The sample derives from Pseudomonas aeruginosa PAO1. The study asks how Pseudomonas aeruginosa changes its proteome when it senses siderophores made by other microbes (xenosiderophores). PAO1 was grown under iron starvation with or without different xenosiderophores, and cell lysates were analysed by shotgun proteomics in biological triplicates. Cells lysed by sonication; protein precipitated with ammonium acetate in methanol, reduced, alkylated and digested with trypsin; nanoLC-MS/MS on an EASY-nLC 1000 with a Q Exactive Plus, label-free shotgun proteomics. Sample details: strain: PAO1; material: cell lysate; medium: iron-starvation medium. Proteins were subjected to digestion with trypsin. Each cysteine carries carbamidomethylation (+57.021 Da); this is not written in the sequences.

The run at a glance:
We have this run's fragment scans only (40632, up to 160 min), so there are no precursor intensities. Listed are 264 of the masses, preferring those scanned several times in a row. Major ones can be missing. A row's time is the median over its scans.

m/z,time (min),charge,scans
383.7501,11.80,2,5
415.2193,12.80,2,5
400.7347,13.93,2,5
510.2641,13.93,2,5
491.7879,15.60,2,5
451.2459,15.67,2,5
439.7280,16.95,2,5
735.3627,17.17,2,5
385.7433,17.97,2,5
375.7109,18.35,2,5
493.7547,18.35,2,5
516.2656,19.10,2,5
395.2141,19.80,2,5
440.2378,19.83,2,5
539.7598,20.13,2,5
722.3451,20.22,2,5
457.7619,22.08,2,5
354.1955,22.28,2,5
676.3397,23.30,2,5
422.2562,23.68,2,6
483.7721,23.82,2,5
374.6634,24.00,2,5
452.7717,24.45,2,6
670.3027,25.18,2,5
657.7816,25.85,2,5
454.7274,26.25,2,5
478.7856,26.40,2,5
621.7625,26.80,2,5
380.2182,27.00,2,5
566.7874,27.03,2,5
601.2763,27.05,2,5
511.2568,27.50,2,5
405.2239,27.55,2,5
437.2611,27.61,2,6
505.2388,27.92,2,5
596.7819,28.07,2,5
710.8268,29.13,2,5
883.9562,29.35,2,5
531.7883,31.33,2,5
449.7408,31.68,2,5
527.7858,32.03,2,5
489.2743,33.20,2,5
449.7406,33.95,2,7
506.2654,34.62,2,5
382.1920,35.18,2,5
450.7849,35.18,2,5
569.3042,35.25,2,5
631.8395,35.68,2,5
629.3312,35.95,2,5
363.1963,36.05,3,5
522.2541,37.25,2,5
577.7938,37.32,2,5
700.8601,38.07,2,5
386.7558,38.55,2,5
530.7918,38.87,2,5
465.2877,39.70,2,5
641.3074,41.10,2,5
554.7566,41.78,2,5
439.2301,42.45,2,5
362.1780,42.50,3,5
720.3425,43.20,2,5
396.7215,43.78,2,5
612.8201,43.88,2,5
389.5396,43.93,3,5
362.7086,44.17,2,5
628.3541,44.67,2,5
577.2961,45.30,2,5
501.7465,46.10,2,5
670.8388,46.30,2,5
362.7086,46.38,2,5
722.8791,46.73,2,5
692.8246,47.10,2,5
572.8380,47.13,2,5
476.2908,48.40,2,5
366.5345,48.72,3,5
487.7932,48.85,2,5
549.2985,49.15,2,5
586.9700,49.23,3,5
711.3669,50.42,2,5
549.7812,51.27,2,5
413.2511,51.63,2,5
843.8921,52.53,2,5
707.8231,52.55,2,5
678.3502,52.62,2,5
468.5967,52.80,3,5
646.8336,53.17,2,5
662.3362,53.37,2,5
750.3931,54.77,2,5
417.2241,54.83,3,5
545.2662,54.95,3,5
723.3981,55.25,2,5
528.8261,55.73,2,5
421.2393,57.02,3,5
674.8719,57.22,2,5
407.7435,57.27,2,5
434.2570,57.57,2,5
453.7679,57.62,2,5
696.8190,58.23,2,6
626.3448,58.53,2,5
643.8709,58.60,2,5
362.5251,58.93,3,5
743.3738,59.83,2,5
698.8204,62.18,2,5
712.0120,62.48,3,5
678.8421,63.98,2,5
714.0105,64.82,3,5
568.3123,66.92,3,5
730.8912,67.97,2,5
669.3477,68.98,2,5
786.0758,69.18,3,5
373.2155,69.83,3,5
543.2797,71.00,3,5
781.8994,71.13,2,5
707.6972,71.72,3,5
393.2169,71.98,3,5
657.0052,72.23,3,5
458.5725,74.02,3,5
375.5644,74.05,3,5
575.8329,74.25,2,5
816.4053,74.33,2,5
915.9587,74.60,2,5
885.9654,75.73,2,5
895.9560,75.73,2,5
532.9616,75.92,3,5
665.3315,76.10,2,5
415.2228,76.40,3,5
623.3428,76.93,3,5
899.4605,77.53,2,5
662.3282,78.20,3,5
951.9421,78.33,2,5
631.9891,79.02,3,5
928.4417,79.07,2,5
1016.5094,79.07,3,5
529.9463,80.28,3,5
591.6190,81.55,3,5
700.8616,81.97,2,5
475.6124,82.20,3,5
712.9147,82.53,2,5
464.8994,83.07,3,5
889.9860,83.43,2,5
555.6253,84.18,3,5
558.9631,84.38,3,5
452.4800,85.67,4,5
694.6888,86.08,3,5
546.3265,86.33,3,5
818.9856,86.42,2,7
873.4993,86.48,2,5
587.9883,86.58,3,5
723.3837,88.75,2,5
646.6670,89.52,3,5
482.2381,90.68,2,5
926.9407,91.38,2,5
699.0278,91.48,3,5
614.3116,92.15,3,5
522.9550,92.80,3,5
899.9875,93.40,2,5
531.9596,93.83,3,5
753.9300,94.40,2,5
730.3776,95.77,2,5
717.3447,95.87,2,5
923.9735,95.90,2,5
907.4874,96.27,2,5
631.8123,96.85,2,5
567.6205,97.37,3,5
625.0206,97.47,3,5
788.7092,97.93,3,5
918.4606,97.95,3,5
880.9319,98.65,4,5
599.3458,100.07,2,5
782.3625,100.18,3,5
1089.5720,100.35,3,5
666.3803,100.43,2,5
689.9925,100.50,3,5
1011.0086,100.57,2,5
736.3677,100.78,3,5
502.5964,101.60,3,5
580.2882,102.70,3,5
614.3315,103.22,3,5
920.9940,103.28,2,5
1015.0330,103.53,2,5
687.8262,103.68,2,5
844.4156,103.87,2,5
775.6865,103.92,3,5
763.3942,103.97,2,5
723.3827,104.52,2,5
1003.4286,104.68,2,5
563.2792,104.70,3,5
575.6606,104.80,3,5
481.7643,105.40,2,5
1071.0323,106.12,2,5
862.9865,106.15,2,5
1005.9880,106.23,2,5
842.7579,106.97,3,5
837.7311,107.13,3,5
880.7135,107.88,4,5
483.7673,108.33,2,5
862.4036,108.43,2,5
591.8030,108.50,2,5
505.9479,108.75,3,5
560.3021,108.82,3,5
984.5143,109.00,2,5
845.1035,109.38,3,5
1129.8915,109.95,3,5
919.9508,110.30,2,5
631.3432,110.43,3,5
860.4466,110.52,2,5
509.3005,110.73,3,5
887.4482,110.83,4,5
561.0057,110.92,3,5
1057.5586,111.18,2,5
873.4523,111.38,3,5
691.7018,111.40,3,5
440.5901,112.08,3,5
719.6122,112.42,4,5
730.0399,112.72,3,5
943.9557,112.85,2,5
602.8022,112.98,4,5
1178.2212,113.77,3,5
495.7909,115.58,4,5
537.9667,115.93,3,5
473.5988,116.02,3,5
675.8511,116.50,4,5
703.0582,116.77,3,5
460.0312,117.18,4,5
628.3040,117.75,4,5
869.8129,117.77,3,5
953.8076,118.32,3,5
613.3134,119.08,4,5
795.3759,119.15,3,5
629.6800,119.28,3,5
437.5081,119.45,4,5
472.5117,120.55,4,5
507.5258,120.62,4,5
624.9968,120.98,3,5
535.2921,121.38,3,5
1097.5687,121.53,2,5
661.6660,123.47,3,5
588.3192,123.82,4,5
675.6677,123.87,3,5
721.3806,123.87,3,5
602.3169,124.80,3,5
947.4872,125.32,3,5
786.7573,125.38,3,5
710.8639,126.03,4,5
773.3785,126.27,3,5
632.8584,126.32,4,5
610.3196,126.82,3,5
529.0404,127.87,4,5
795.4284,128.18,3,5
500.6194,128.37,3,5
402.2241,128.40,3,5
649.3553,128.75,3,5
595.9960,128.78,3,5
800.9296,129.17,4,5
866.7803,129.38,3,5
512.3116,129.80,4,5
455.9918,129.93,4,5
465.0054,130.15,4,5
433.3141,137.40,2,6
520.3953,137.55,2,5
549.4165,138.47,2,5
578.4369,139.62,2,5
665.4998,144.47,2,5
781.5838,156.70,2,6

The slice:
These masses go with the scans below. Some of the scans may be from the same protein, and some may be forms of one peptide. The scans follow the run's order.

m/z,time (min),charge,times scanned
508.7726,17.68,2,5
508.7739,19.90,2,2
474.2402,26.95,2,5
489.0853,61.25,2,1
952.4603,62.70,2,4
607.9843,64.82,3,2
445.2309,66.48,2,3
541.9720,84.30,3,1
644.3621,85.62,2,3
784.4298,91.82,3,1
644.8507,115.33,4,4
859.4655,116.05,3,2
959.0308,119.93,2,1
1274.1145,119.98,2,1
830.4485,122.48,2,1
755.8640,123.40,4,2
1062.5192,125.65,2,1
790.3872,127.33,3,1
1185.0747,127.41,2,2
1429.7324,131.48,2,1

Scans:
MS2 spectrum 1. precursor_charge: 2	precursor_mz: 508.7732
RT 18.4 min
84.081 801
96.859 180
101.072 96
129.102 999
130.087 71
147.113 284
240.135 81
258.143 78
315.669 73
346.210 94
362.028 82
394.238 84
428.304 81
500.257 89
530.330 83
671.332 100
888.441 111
Putative peptide: GGDKEALAQK
Reliability: fair
Other contenders: KNADELAQK - speculative
Another sequence also explains some of the peaks.
Interpreted peaks (first sequence):
84.08  immonium K-NH3
101.07  immonium Q
129.10  y1-H2O
130.09  y1-NH3
147.11  y1
258.14  y2-NH3
346.21  y3
394.24  y7++
500.26  prec-NH3++
530.33  y5
671.33  b7

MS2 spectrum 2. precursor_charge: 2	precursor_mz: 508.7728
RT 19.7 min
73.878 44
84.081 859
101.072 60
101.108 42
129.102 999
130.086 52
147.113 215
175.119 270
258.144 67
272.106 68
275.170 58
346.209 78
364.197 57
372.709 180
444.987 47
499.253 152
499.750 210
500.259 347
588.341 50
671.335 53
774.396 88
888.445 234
Putative peptide: KNADELAQK
Reliability: firm
Interpreted peaks:
84.08  immonium K-NH3
101.07  immonium Q
101.11  a1
129.10  y1-H2O
130.09  y1-NH3
147.11  y1
258.14  y2-NH3
275.17  y2
346.21  y3
500.26  prec-NH3++
588.34  y5
671.34  b6
774.40  y7
888.45  y8

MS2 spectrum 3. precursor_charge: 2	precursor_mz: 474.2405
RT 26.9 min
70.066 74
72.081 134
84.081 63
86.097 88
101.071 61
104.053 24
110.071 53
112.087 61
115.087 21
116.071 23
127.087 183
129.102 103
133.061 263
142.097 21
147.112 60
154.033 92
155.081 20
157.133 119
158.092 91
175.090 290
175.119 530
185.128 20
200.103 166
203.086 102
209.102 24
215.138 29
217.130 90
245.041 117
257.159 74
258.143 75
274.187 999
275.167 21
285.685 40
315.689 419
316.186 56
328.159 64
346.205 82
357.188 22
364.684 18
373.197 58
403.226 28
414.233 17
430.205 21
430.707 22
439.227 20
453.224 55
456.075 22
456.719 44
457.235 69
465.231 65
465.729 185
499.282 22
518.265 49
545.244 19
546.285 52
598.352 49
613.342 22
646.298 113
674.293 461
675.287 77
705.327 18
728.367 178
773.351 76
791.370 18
Putative peptide: AMDRAEVR
Reliability: firm
Interpreted peaks:
72.08  immonium V
104.05  immonium M
112.09  immonium R-NH3
158.09  y1-NH3
175.09  a2
175.12  y1
203.09  b2
257.16  y2-NH3
274.19  y2
315.69  y5++
357.19  internal-RAE
364.68  y6-NH3++
373.20  y6++
403.23  y3
430.21  y7-NH3++
430.71  y7-NH3++ iso1
457.24  y4-NH3
465.23  prec-H2O++
465.73  prec-NH3++
545.24  b5
613.34  y5-NH3
646.30  a6
674.29  b6
728.37  y6-NH3
773.35  b7

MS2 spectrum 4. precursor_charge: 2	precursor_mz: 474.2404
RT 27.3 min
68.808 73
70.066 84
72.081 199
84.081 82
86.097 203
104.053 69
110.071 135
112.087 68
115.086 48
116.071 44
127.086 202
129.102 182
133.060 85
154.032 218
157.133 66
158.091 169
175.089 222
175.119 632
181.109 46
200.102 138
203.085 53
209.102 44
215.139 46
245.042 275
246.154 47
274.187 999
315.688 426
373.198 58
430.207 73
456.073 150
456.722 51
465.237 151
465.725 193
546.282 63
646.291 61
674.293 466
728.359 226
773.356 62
Same precursor as scan 3 and at about the same time. Recurring here: that scan's b2, b6, b7, y1, y2, y5++ and y6++.
Putative peptide: AMDRAEVR
Reliability: good
Interpreted peaks:
72.08  immonium V
104.05  immonium M
112.09  immonium R-NH3
158.09  y1-NH3
175.09  a2
175.12  y1
203.09  b2
274.19  y2
315.69  y5++
373.20  y6++
430.21  y7-NH3++
465.24  prec-H2O++
465.73  prec-NH3++
674.29  b6
728.36  y6-NH3
773.36  b7

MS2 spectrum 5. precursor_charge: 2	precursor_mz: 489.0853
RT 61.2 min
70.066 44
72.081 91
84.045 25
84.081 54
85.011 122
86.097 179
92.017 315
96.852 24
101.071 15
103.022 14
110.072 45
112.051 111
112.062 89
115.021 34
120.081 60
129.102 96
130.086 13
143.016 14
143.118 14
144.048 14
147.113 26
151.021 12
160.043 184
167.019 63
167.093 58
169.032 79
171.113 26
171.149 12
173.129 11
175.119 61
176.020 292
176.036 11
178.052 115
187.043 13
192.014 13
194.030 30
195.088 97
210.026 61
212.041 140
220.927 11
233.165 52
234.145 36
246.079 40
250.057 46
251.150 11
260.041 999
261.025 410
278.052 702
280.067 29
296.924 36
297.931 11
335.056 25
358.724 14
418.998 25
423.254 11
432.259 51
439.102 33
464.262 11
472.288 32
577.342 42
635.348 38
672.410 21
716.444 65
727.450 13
Putative peptide: unknown

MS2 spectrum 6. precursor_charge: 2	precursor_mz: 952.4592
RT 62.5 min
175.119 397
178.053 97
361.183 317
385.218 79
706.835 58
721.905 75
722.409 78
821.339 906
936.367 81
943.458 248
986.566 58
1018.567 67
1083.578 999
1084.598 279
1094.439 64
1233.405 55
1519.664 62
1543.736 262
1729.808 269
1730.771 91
Putative peptide: no peptide assigned

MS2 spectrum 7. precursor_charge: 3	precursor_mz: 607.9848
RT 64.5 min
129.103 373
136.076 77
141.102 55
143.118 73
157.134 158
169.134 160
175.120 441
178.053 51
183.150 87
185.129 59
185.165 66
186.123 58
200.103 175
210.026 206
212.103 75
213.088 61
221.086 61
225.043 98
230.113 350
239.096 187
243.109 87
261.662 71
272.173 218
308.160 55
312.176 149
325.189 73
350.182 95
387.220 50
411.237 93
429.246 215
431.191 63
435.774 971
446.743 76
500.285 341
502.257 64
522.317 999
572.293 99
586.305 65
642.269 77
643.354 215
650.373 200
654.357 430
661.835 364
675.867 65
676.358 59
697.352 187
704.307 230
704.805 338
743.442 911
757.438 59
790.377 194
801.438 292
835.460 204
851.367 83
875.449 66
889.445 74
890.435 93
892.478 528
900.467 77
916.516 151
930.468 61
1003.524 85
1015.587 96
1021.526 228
Putative peptide: SGGKVAPGFEGGQQPLHR
Reliability: firm
Interpreted peaks:
175.12  y1
186.12  internal-GK
243.11  internal-GGQ
261.66  y4++
312.18  y2
325.19  internal-VAPG
411.24  b5-H2O
429.25  b5
431.19  internal-PGFE
446.74  y8++
500.29  b6
502.26  y9-H2O++
522.32  y4
650.37  y5
654.36  b8
661.84  y12++
697.35  y13++
801.44  b9
835.46  y7
875.45  y8-NH3
892.48  y8
930.47  b10
1003.52  y9-H2O
1021.53  y9

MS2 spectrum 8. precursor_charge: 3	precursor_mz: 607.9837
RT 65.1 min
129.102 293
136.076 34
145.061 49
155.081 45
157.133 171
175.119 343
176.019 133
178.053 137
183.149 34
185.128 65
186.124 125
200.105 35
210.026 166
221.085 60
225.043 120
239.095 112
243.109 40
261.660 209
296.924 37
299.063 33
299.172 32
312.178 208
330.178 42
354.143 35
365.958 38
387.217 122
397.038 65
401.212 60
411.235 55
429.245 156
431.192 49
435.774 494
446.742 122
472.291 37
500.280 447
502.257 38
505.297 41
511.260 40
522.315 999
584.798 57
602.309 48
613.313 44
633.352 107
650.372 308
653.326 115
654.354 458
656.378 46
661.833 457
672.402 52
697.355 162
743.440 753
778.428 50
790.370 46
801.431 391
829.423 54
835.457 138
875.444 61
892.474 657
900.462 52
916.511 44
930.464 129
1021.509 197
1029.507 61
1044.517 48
The same precursor as scan 7. Shared peaks include that scan's y4++, y5, y7, y8, y8++, y9, y12++ and y13++.
Putative peptide: SGGKVAPGFEGGQQPLHR
Reliability: firm
Interpreted peaks:
145.06  b2
155.08  internal-PG
175.12  y1
186.12  internal-GK
243.11  internal-GGQ
261.66  y4++
299.17  b7++
312.18  y2
330.18  b4
401.21  b9++
411.24  b5-H2O
429.25  b5
431.19  internal-PGFE
446.74  y8++
472.29  a6
500.28  b6
502.26  y9-H2O++
505.30  y4-NH3
511.26  y9++
522.32  y4
584.80  y10++
602.31  prec-NH3+++
613.31  y11++
633.35  y5-NH3
650.37  y5
653.33  y12-NH3++
654.35  b8
661.83  y12++
697.36  y13++
778.43  y6
801.43  b9
835.46  y7
875.44  y8-NH3
892.47  y8
930.46  b10
1021.51  y9
1044.52  b12

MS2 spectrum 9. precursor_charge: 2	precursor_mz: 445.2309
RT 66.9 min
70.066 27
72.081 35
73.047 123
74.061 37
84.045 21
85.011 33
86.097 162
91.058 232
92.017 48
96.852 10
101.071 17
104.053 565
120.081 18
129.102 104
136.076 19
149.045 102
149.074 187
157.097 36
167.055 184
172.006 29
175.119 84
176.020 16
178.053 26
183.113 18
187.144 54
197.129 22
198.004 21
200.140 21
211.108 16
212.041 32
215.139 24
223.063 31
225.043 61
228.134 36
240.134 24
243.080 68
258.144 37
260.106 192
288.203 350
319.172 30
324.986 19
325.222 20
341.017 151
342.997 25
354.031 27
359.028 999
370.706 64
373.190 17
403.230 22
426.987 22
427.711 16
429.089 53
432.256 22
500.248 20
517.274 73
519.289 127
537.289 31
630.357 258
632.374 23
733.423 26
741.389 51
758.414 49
Putative peptide: MQLNDLR
Reliability: firm
Interpreted peaks:
84.05  immonium Q-NH3
86.10  immonium L/I
101.07  immonium Q
104.05  immonium M
175.12  y1
243.08  b2-NH3
260.11  b2
288.20  y2
370.71  y6-H2O++
373.19  b3
403.23  y3
500.25  y4-NH3
517.27  y4
630.36  y5
741.39  y6-NH3
758.41  y6

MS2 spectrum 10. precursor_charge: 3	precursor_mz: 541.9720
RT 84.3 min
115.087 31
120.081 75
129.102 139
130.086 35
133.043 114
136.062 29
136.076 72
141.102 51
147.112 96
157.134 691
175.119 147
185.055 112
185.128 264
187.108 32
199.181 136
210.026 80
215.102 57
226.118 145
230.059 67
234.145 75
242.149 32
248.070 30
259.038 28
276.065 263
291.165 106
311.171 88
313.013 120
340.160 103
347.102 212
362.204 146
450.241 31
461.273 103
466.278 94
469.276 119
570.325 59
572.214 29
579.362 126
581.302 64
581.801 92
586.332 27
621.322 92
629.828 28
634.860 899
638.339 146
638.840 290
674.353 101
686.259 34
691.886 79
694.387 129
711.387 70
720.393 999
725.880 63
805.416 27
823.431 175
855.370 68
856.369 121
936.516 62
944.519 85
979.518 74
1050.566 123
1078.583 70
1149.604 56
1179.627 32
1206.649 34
Putative peptide: ALGNPARPMAAIVAGSK
Reliability: firm
Interpreted peaks:
129.10  y1-H2O
130.09  y1-NH3
147.11  y1
157.13  a2
185.13  b2
234.15  y2
242.15  b3
291.17  y3
340.16  internal-GNPA
362.20  y4
461.27  y5
586.33  y12++
634.86  y13++
691.89  y14++
711.39  y15-H2O++
720.39  y15++
944.52  y10
979.52  b10
1050.57  b11
Probable co-eluting peptide: CDAPQNLEDLYKR [z=3] - y1 175.12, b2 276.07, b3 347.10, y3 466.28, b5 572.21, y4 579.36, b6 686.26, y5 694.39, y6 823.43, y7 936.52

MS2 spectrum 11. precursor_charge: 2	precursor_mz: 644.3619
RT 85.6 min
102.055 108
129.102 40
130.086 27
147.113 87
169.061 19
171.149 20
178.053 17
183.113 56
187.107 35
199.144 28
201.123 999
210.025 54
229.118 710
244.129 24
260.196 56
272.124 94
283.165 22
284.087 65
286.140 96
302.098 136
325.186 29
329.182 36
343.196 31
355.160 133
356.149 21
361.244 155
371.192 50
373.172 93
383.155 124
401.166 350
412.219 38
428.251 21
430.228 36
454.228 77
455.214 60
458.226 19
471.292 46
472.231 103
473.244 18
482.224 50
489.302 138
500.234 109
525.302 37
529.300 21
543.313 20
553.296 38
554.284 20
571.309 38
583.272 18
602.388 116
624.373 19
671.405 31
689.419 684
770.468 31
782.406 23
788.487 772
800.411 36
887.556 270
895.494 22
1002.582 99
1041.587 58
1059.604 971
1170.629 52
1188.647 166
Putative peptide: VEGDVVSLQTLK
Reliability: firm
Interpreted peaks:
102.06  immonium E
129.10  y1-H2O
130.09  y1-NH3
147.11  y1
171.15  internal-VV-CO
187.11  internal-VS
199.14  internal-VV
201.12  a2
229.12  b2
260.20  y2
272.12  internal-GDV
284.09  internal-EGD-H2O
286.14  b3
302.10  internal-EGD
325.19  internal-LQT-H2O
329.18  internal-SLQ
343.20  internal-LQT
361.24  y3
371.19  internal-GDVV
373.17  a4
383.16  b4-H2O
401.17  b4
428.25  internal-VSLQ
430.23  internal-SLQT
471.29  y4-H2O
482.22  b5-H2O
489.30  y4
500.23  b5
602.39  y5
671.41  y6-H2O
689.42  y6
788.49  y7
887.56  y8
1002.58  y9
1041.59  y10-H2O
1059.60  y10
1170.63  y11-H2O
1188.65  y11

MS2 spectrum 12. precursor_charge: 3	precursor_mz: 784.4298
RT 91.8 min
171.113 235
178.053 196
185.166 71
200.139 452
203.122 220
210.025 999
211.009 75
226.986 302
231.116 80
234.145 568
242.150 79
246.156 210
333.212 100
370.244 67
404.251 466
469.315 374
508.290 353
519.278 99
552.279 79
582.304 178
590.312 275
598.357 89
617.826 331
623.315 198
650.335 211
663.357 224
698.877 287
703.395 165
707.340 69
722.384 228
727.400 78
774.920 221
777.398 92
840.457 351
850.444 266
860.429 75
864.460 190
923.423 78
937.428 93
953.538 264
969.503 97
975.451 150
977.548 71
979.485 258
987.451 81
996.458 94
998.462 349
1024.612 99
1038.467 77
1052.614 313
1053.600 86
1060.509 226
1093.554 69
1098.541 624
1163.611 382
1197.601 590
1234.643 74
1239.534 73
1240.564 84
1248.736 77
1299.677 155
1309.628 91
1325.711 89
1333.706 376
Putative peptide: VLIREDLNVPVKDGQVQSDAR
Reliability: good
Interpreted peaks:
185.17  a2
246.16  y2
552.28  y10++
650.34  y12++
860.43  y8
953.54  b8
975.45  y9
1024.61  a9
1052.61  b9
1248.74  b11
1299.68  y12
Probable co-eluting peptide: AVAKVEEHIADAVSK [z=2] - b2 171.11, y2 234.15, b3 242.15, y3 333.21, b4 370.24, y4 404.25, b5 469.32, y5 519.28, b6 598.36, b7 727.40, y8 840.46, b8 864.46, y9 969.50, b9 977.55, y10 1098.54, b11 1163.61, b12 1234.64, y12 1325.71

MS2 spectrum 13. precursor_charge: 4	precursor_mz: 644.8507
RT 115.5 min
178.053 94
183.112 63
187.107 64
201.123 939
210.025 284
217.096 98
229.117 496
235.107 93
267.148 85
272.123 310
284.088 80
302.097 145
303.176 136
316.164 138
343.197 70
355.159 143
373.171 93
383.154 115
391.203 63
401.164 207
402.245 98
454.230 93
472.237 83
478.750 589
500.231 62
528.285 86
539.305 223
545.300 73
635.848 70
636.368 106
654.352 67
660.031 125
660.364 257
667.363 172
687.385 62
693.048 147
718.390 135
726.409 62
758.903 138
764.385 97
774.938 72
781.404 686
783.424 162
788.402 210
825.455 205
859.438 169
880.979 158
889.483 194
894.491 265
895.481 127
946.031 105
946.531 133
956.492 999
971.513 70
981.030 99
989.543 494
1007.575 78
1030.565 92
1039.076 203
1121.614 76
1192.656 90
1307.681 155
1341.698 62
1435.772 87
Relative to scan 11, the neutral mass is about 1288.66 Da heavier. Recurring here: scan 11's b2, b4 and b5. Moved by the same mass: that scan's y1 to 1435.77 (y12 here).
Putative peptide: VEGDVVSLQTLKDANLINQHVQR
Reliability: firm
Interpreted peaks:
187.11  internal-VS
201.12  a2
229.12  b2
272.12  internal-GDV
284.09  internal-EGD-H2O
302.10  internal-EGD
303.18  y2
343.20  internal-LQT
373.17  a4
383.15  b4-H2O
391.20  y6++
401.16  b4
402.25  y3
472.24  a5
500.23  b5
539.31  y4
654.35  y11++
660.03  y17+++
660.36  y17+++ iso1
667.36  y5
693.05  y18+++
718.39  y12++
764.39  y6-NH3
774.94  y13++
781.40  y6
783.42  y21+++
825.46  y14++
880.98  y15-NH3++
889.48  y15++
894.49  y7
946.03  y16++
946.53  y16++ iso1
981.03  y17-NH3++
989.54  y17++
1007.58  y8
1030.57  y18-NH3++
1039.08  y18++
1121.61  y9
1192.66  y10
1307.68  y11
1435.77  y12

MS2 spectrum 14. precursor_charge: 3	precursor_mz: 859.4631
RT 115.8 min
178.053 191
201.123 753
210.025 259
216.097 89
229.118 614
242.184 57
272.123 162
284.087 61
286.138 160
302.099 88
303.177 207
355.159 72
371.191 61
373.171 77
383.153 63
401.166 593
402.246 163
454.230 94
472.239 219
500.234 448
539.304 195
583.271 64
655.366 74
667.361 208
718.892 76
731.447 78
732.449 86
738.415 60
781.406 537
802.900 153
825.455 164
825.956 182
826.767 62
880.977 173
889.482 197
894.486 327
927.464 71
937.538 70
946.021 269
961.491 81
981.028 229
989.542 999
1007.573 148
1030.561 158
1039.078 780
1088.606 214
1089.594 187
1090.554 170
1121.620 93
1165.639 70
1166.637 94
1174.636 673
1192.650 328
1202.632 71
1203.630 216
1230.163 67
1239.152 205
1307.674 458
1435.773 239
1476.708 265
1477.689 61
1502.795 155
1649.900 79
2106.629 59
The same neutral mass as scan 13, at another charge and at about the same time. Recurring here: that scan's y10, y11, y12, y14++, y15++, y16++, y17++ and y18++.
Putative peptide: VEGDVVSLQTLKDANLINQHVQR
Reliability: firm
Interpreted peaks:
201.12  a2
229.12  b2
242.18  internal-LK
272.12  internal-GDV
284.09  internal-EGD-H2O
286.14  b3
302.10  internal-EGD
303.18  y2
371.19  internal-GDVV
373.17  a4
383.15  b4-H2O
401.17  b4
402.25  y3
472.24  a5
500.23  b5
539.30  y4
667.36  y5
781.41  y6
825.46  y14++
825.96  y14++ iso1
880.98  y15-NH3++
889.48  y15++
894.49  y7
946.02  y16++
981.03  y17-NH3++
989.54  y17++
1007.57  y8
1030.56  y18-NH3++
1039.08  y18++
1088.61  y19++
1121.62  y9
1165.64  y21-H2O++
1174.64  y21++
1192.65  y10
1230.16  y22-H2O++
1239.15  y22++
1307.67  y11
1435.77  y12
1649.90  y14

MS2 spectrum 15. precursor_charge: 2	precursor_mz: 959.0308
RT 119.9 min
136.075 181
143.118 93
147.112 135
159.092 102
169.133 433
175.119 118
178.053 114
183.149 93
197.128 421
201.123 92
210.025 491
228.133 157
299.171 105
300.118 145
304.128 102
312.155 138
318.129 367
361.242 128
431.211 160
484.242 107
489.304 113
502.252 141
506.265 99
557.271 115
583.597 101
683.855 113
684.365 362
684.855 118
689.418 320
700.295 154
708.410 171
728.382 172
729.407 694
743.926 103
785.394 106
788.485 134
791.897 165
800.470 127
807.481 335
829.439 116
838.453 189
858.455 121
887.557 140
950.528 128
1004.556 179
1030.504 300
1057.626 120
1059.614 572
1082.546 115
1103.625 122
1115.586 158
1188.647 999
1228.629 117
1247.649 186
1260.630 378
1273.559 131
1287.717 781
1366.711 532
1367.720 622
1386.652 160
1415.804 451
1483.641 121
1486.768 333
Compared with scan 11, the neutral mass is about 629.34 Da heavier. Shared peaks include scan 11's y1, y3, y4, y6, y7, y8, y10 and y11. Moved by the same mass: that scan's b2 to 858.46 (b8 here), b4 to 1030.50 (b10 here).
Putative peptide: TSELAKVEGDVVSLQTLK
Reliability: firm
Interpreted peaks:
147.11  y1
201.12  internal-SL
300.12  b3-H2O
318.13  b3
361.24  y3
431.21  b4
484.24  b5-H2O
489.30  y4
502.25  b5
689.42  y6
708.41  y13++
729.41  b7
743.93  y14++
788.49  y7
800.47  y15++
829.44  b16++
858.46  b8
887.56  y8
950.53  prec-NH3++
1030.50  b10
1059.61  y10
1188.65  y11
1228.63  b12
1287.72  y12
1415.80  y13

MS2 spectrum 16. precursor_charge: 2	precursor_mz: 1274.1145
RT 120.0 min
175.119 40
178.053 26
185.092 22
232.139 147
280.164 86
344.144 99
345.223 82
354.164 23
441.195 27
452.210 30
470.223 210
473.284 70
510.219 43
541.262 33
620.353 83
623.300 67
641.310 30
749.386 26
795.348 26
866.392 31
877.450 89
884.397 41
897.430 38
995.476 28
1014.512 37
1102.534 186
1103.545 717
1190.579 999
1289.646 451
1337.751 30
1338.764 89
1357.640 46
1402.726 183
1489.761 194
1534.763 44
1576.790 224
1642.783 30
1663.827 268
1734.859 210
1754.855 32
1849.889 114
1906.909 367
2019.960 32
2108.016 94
Putative peptide: unidentified

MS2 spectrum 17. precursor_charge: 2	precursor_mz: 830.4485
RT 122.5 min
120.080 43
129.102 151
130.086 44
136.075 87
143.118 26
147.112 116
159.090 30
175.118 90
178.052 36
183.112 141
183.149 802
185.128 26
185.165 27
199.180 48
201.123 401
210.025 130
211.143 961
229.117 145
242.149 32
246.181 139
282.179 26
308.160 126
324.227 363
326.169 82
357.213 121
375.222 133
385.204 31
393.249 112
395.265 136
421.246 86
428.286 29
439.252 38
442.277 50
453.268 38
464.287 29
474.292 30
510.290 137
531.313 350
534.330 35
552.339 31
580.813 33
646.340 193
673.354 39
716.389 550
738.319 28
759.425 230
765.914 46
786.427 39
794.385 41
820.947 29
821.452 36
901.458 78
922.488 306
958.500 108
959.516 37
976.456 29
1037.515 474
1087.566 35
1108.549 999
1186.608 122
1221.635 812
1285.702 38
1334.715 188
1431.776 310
Putative peptide: EVPLLADYLDGVEVK
Reliability: firm
Interpreted peaks:
129.10  y1-H2O
130.09  y1-NH3
136.08  immonium Y
147.11  y1
183.15  internal-PL-CO
185.13  internal-LA
201.12  a2
211.14  internal-PL
229.12  b2
246.18  y2
308.16  b3-H2O
324.23  internal-PLL
326.17  b3
357.21  y3-H2O
375.22  y3
385.20  internal-LDGV
395.27  internal-PLLA
421.25  b4-H2O
439.25  b4
474.29  y4
510.29  internal-PLLAD
531.31  y5
534.33  b5-H2O
552.34  b5
646.34  y6
673.35  internal-PLLADY
716.39  y13++
759.43  y7
765.91  y14++
821.45  prec-H2O++
901.46  b8
922.49  y8
1037.52  y9
1108.55  y10
1186.61  b11
1221.64  y11
1334.72  y12
1431.78  y13

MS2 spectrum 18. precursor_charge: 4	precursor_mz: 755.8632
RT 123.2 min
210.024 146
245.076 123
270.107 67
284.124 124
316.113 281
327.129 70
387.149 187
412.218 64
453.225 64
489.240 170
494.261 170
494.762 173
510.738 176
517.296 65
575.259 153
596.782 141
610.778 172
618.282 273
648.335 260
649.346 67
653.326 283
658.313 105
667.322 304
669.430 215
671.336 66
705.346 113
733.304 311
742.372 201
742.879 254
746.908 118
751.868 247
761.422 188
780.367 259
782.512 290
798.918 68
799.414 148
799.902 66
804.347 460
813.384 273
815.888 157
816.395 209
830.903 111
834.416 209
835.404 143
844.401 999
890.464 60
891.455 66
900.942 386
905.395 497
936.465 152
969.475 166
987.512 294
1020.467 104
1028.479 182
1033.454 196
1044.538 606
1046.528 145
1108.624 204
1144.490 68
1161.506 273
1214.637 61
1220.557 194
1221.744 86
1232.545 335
Putative peptide: no reliable match

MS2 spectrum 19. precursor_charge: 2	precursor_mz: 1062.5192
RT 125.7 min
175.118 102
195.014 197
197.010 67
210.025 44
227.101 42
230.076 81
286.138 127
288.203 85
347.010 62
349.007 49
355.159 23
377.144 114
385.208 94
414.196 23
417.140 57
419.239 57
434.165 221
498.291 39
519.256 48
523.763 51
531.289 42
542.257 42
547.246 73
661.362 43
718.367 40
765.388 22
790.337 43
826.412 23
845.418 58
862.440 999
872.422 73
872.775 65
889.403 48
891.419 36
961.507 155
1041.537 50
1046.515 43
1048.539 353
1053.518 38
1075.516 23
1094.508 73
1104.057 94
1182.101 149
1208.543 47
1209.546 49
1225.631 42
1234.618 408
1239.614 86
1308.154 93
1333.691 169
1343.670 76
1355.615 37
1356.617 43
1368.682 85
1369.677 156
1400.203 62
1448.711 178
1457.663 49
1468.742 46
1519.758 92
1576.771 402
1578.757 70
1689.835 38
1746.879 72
Putative peptide: no reliable match

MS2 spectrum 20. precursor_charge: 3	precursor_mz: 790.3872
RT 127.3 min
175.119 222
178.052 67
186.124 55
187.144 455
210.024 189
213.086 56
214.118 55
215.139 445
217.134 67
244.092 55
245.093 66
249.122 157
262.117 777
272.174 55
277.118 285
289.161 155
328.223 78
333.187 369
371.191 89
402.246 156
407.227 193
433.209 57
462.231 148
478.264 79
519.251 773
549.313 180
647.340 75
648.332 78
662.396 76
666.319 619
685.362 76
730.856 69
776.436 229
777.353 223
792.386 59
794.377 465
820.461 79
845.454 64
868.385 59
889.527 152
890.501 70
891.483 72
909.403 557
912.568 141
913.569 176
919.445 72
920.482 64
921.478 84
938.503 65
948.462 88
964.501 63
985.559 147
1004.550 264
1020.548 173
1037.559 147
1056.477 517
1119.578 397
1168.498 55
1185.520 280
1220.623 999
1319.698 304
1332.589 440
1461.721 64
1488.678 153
Putative peptide: TILWNGPVGVFEFDQFGEGTR
Reliability: firm
Interpreted peaks:
175.12  y1
187.14  a2
215.14  b2
244.09  internal-DQ
249.12  internal-FE-CO
277.12  internal-FE
328.22  b3
333.19  y3
433.21  internal-GVFE
462.23  y4
519.25  y5
666.32  y6
685.36  b6
777.35  y7-NH3
794.38  y7
909.40  y8
921.48  b9-NH3
938.50  b9
1020.55  b10-NH3
1037.56  b10
1056.48  y9
1168.50  y10-NH3
1185.52  y10
1332.59  y11
1488.68  y13
Probable co-eluting peptide: FNVTDDLNLFLGGR [z=2] - b2 262.12, y3 289.16, y4 402.25, y5 549.31, y6 662.40, y7 776.44, y8 889.53, y9 1004.55, y10 1119.58, y11 1220.62, y12 1319.70

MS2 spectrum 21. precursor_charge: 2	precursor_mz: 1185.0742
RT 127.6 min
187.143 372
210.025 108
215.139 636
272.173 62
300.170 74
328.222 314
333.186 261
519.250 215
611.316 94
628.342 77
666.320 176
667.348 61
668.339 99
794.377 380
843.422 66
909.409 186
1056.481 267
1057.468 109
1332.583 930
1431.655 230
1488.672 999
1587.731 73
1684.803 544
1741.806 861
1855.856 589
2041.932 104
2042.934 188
Same neutral mass as scan 20, at another charge and at about the same time. Shared peaks include scan 20's y3, y5, y6, y7, y8, y9, y11 and y13.
Putative peptide: TILWNGPVGVFEFDQFGEGTR
Reliability: good
Interpreted peaks:
187.14  a2
215.14  b2
272.17  internal-LW-CO
300.17  internal-LW
328.22  b3
333.19  y3
519.25  y5
611.32  b5-NH3
628.34  b5
666.32  y6
667.35  b6-H2O
668.34  b6-NH3
794.38  y7
909.41  y8
1056.48  y9
1332.58  y11
1431.66  y12
1488.67  y13
1587.73  y14
1684.80  y15
1741.81  y16
1855.86  y17
2041.93  y18
2042.93  y18 iso1

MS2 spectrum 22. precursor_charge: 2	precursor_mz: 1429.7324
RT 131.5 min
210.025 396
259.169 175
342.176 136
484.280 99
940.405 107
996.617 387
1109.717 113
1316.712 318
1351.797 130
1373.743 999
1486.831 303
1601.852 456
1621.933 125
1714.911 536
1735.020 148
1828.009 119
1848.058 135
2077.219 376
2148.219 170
Putative peptide: AIAEVADDDMILDIGPQTAAQFAELLK
Reliability: good
Interpreted peaks:
484.28  b5
1316.71  y12
1373.74  y13
1486.83  y14
1601.85  y15
1714.91  y16
1828.01  y17

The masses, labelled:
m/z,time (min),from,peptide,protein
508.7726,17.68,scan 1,GGDKEALAQK (uncertain),"ychF, if the peptide is right"
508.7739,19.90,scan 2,KNADELAQK,pgk
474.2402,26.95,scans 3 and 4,AMDRAEVR,rplO
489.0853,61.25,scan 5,unknown,-
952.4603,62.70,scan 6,unknown,-
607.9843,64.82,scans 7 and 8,SGGKVAPGFEGGQQPLHR,rplO
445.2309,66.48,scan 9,MQLNDLR,rplO
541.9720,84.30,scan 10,ALGNPARPMAAIVAGSK,pgk
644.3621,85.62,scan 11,VEGDVVSLQTLK,rplO
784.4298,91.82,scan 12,VLIREDLNVPVKDGQVQSDAR,pgk
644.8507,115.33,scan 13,VEGDVVSLQTLKDANLINQHVQR,rplO
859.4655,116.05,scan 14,VEGDVVSLQTLKDANLINQHVQR,rplO
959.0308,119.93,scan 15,TSELAKVEGDVVSLQTLK,rplO
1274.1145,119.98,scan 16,unknown,-
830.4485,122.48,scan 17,EVPLLADYLDGVEVK,pgk
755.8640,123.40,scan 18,unknown,-
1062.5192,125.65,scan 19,unknown,-
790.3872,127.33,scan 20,TILWNGPVGVFEFDQFGEGTR,pgk
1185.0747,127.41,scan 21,TILWNGPVGVFEFDQFGEGTR,pgk
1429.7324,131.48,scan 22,AIAEVADDDMILDIGPQTAAQFAELLK,pgk

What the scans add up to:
- Scans 2, 10, 12, 17, 20, 21 and 22: 6 peptides of Phosphoglycerate kinase (pgk, Q9I5Y4). These scans cover residues 16-36, 88-102, 120-128, 177-193, 273-299 and 303-323 of its 387 residues.
- Scans 3, 4, 7, 8, 9, 11, 13, 14 and 15: 6 peptides of Large ribosomal subunit protein uL15 (rplO, Q9HWF4). These scans cover residues 1-7, 42-59 and 71-107 of its 144 residues.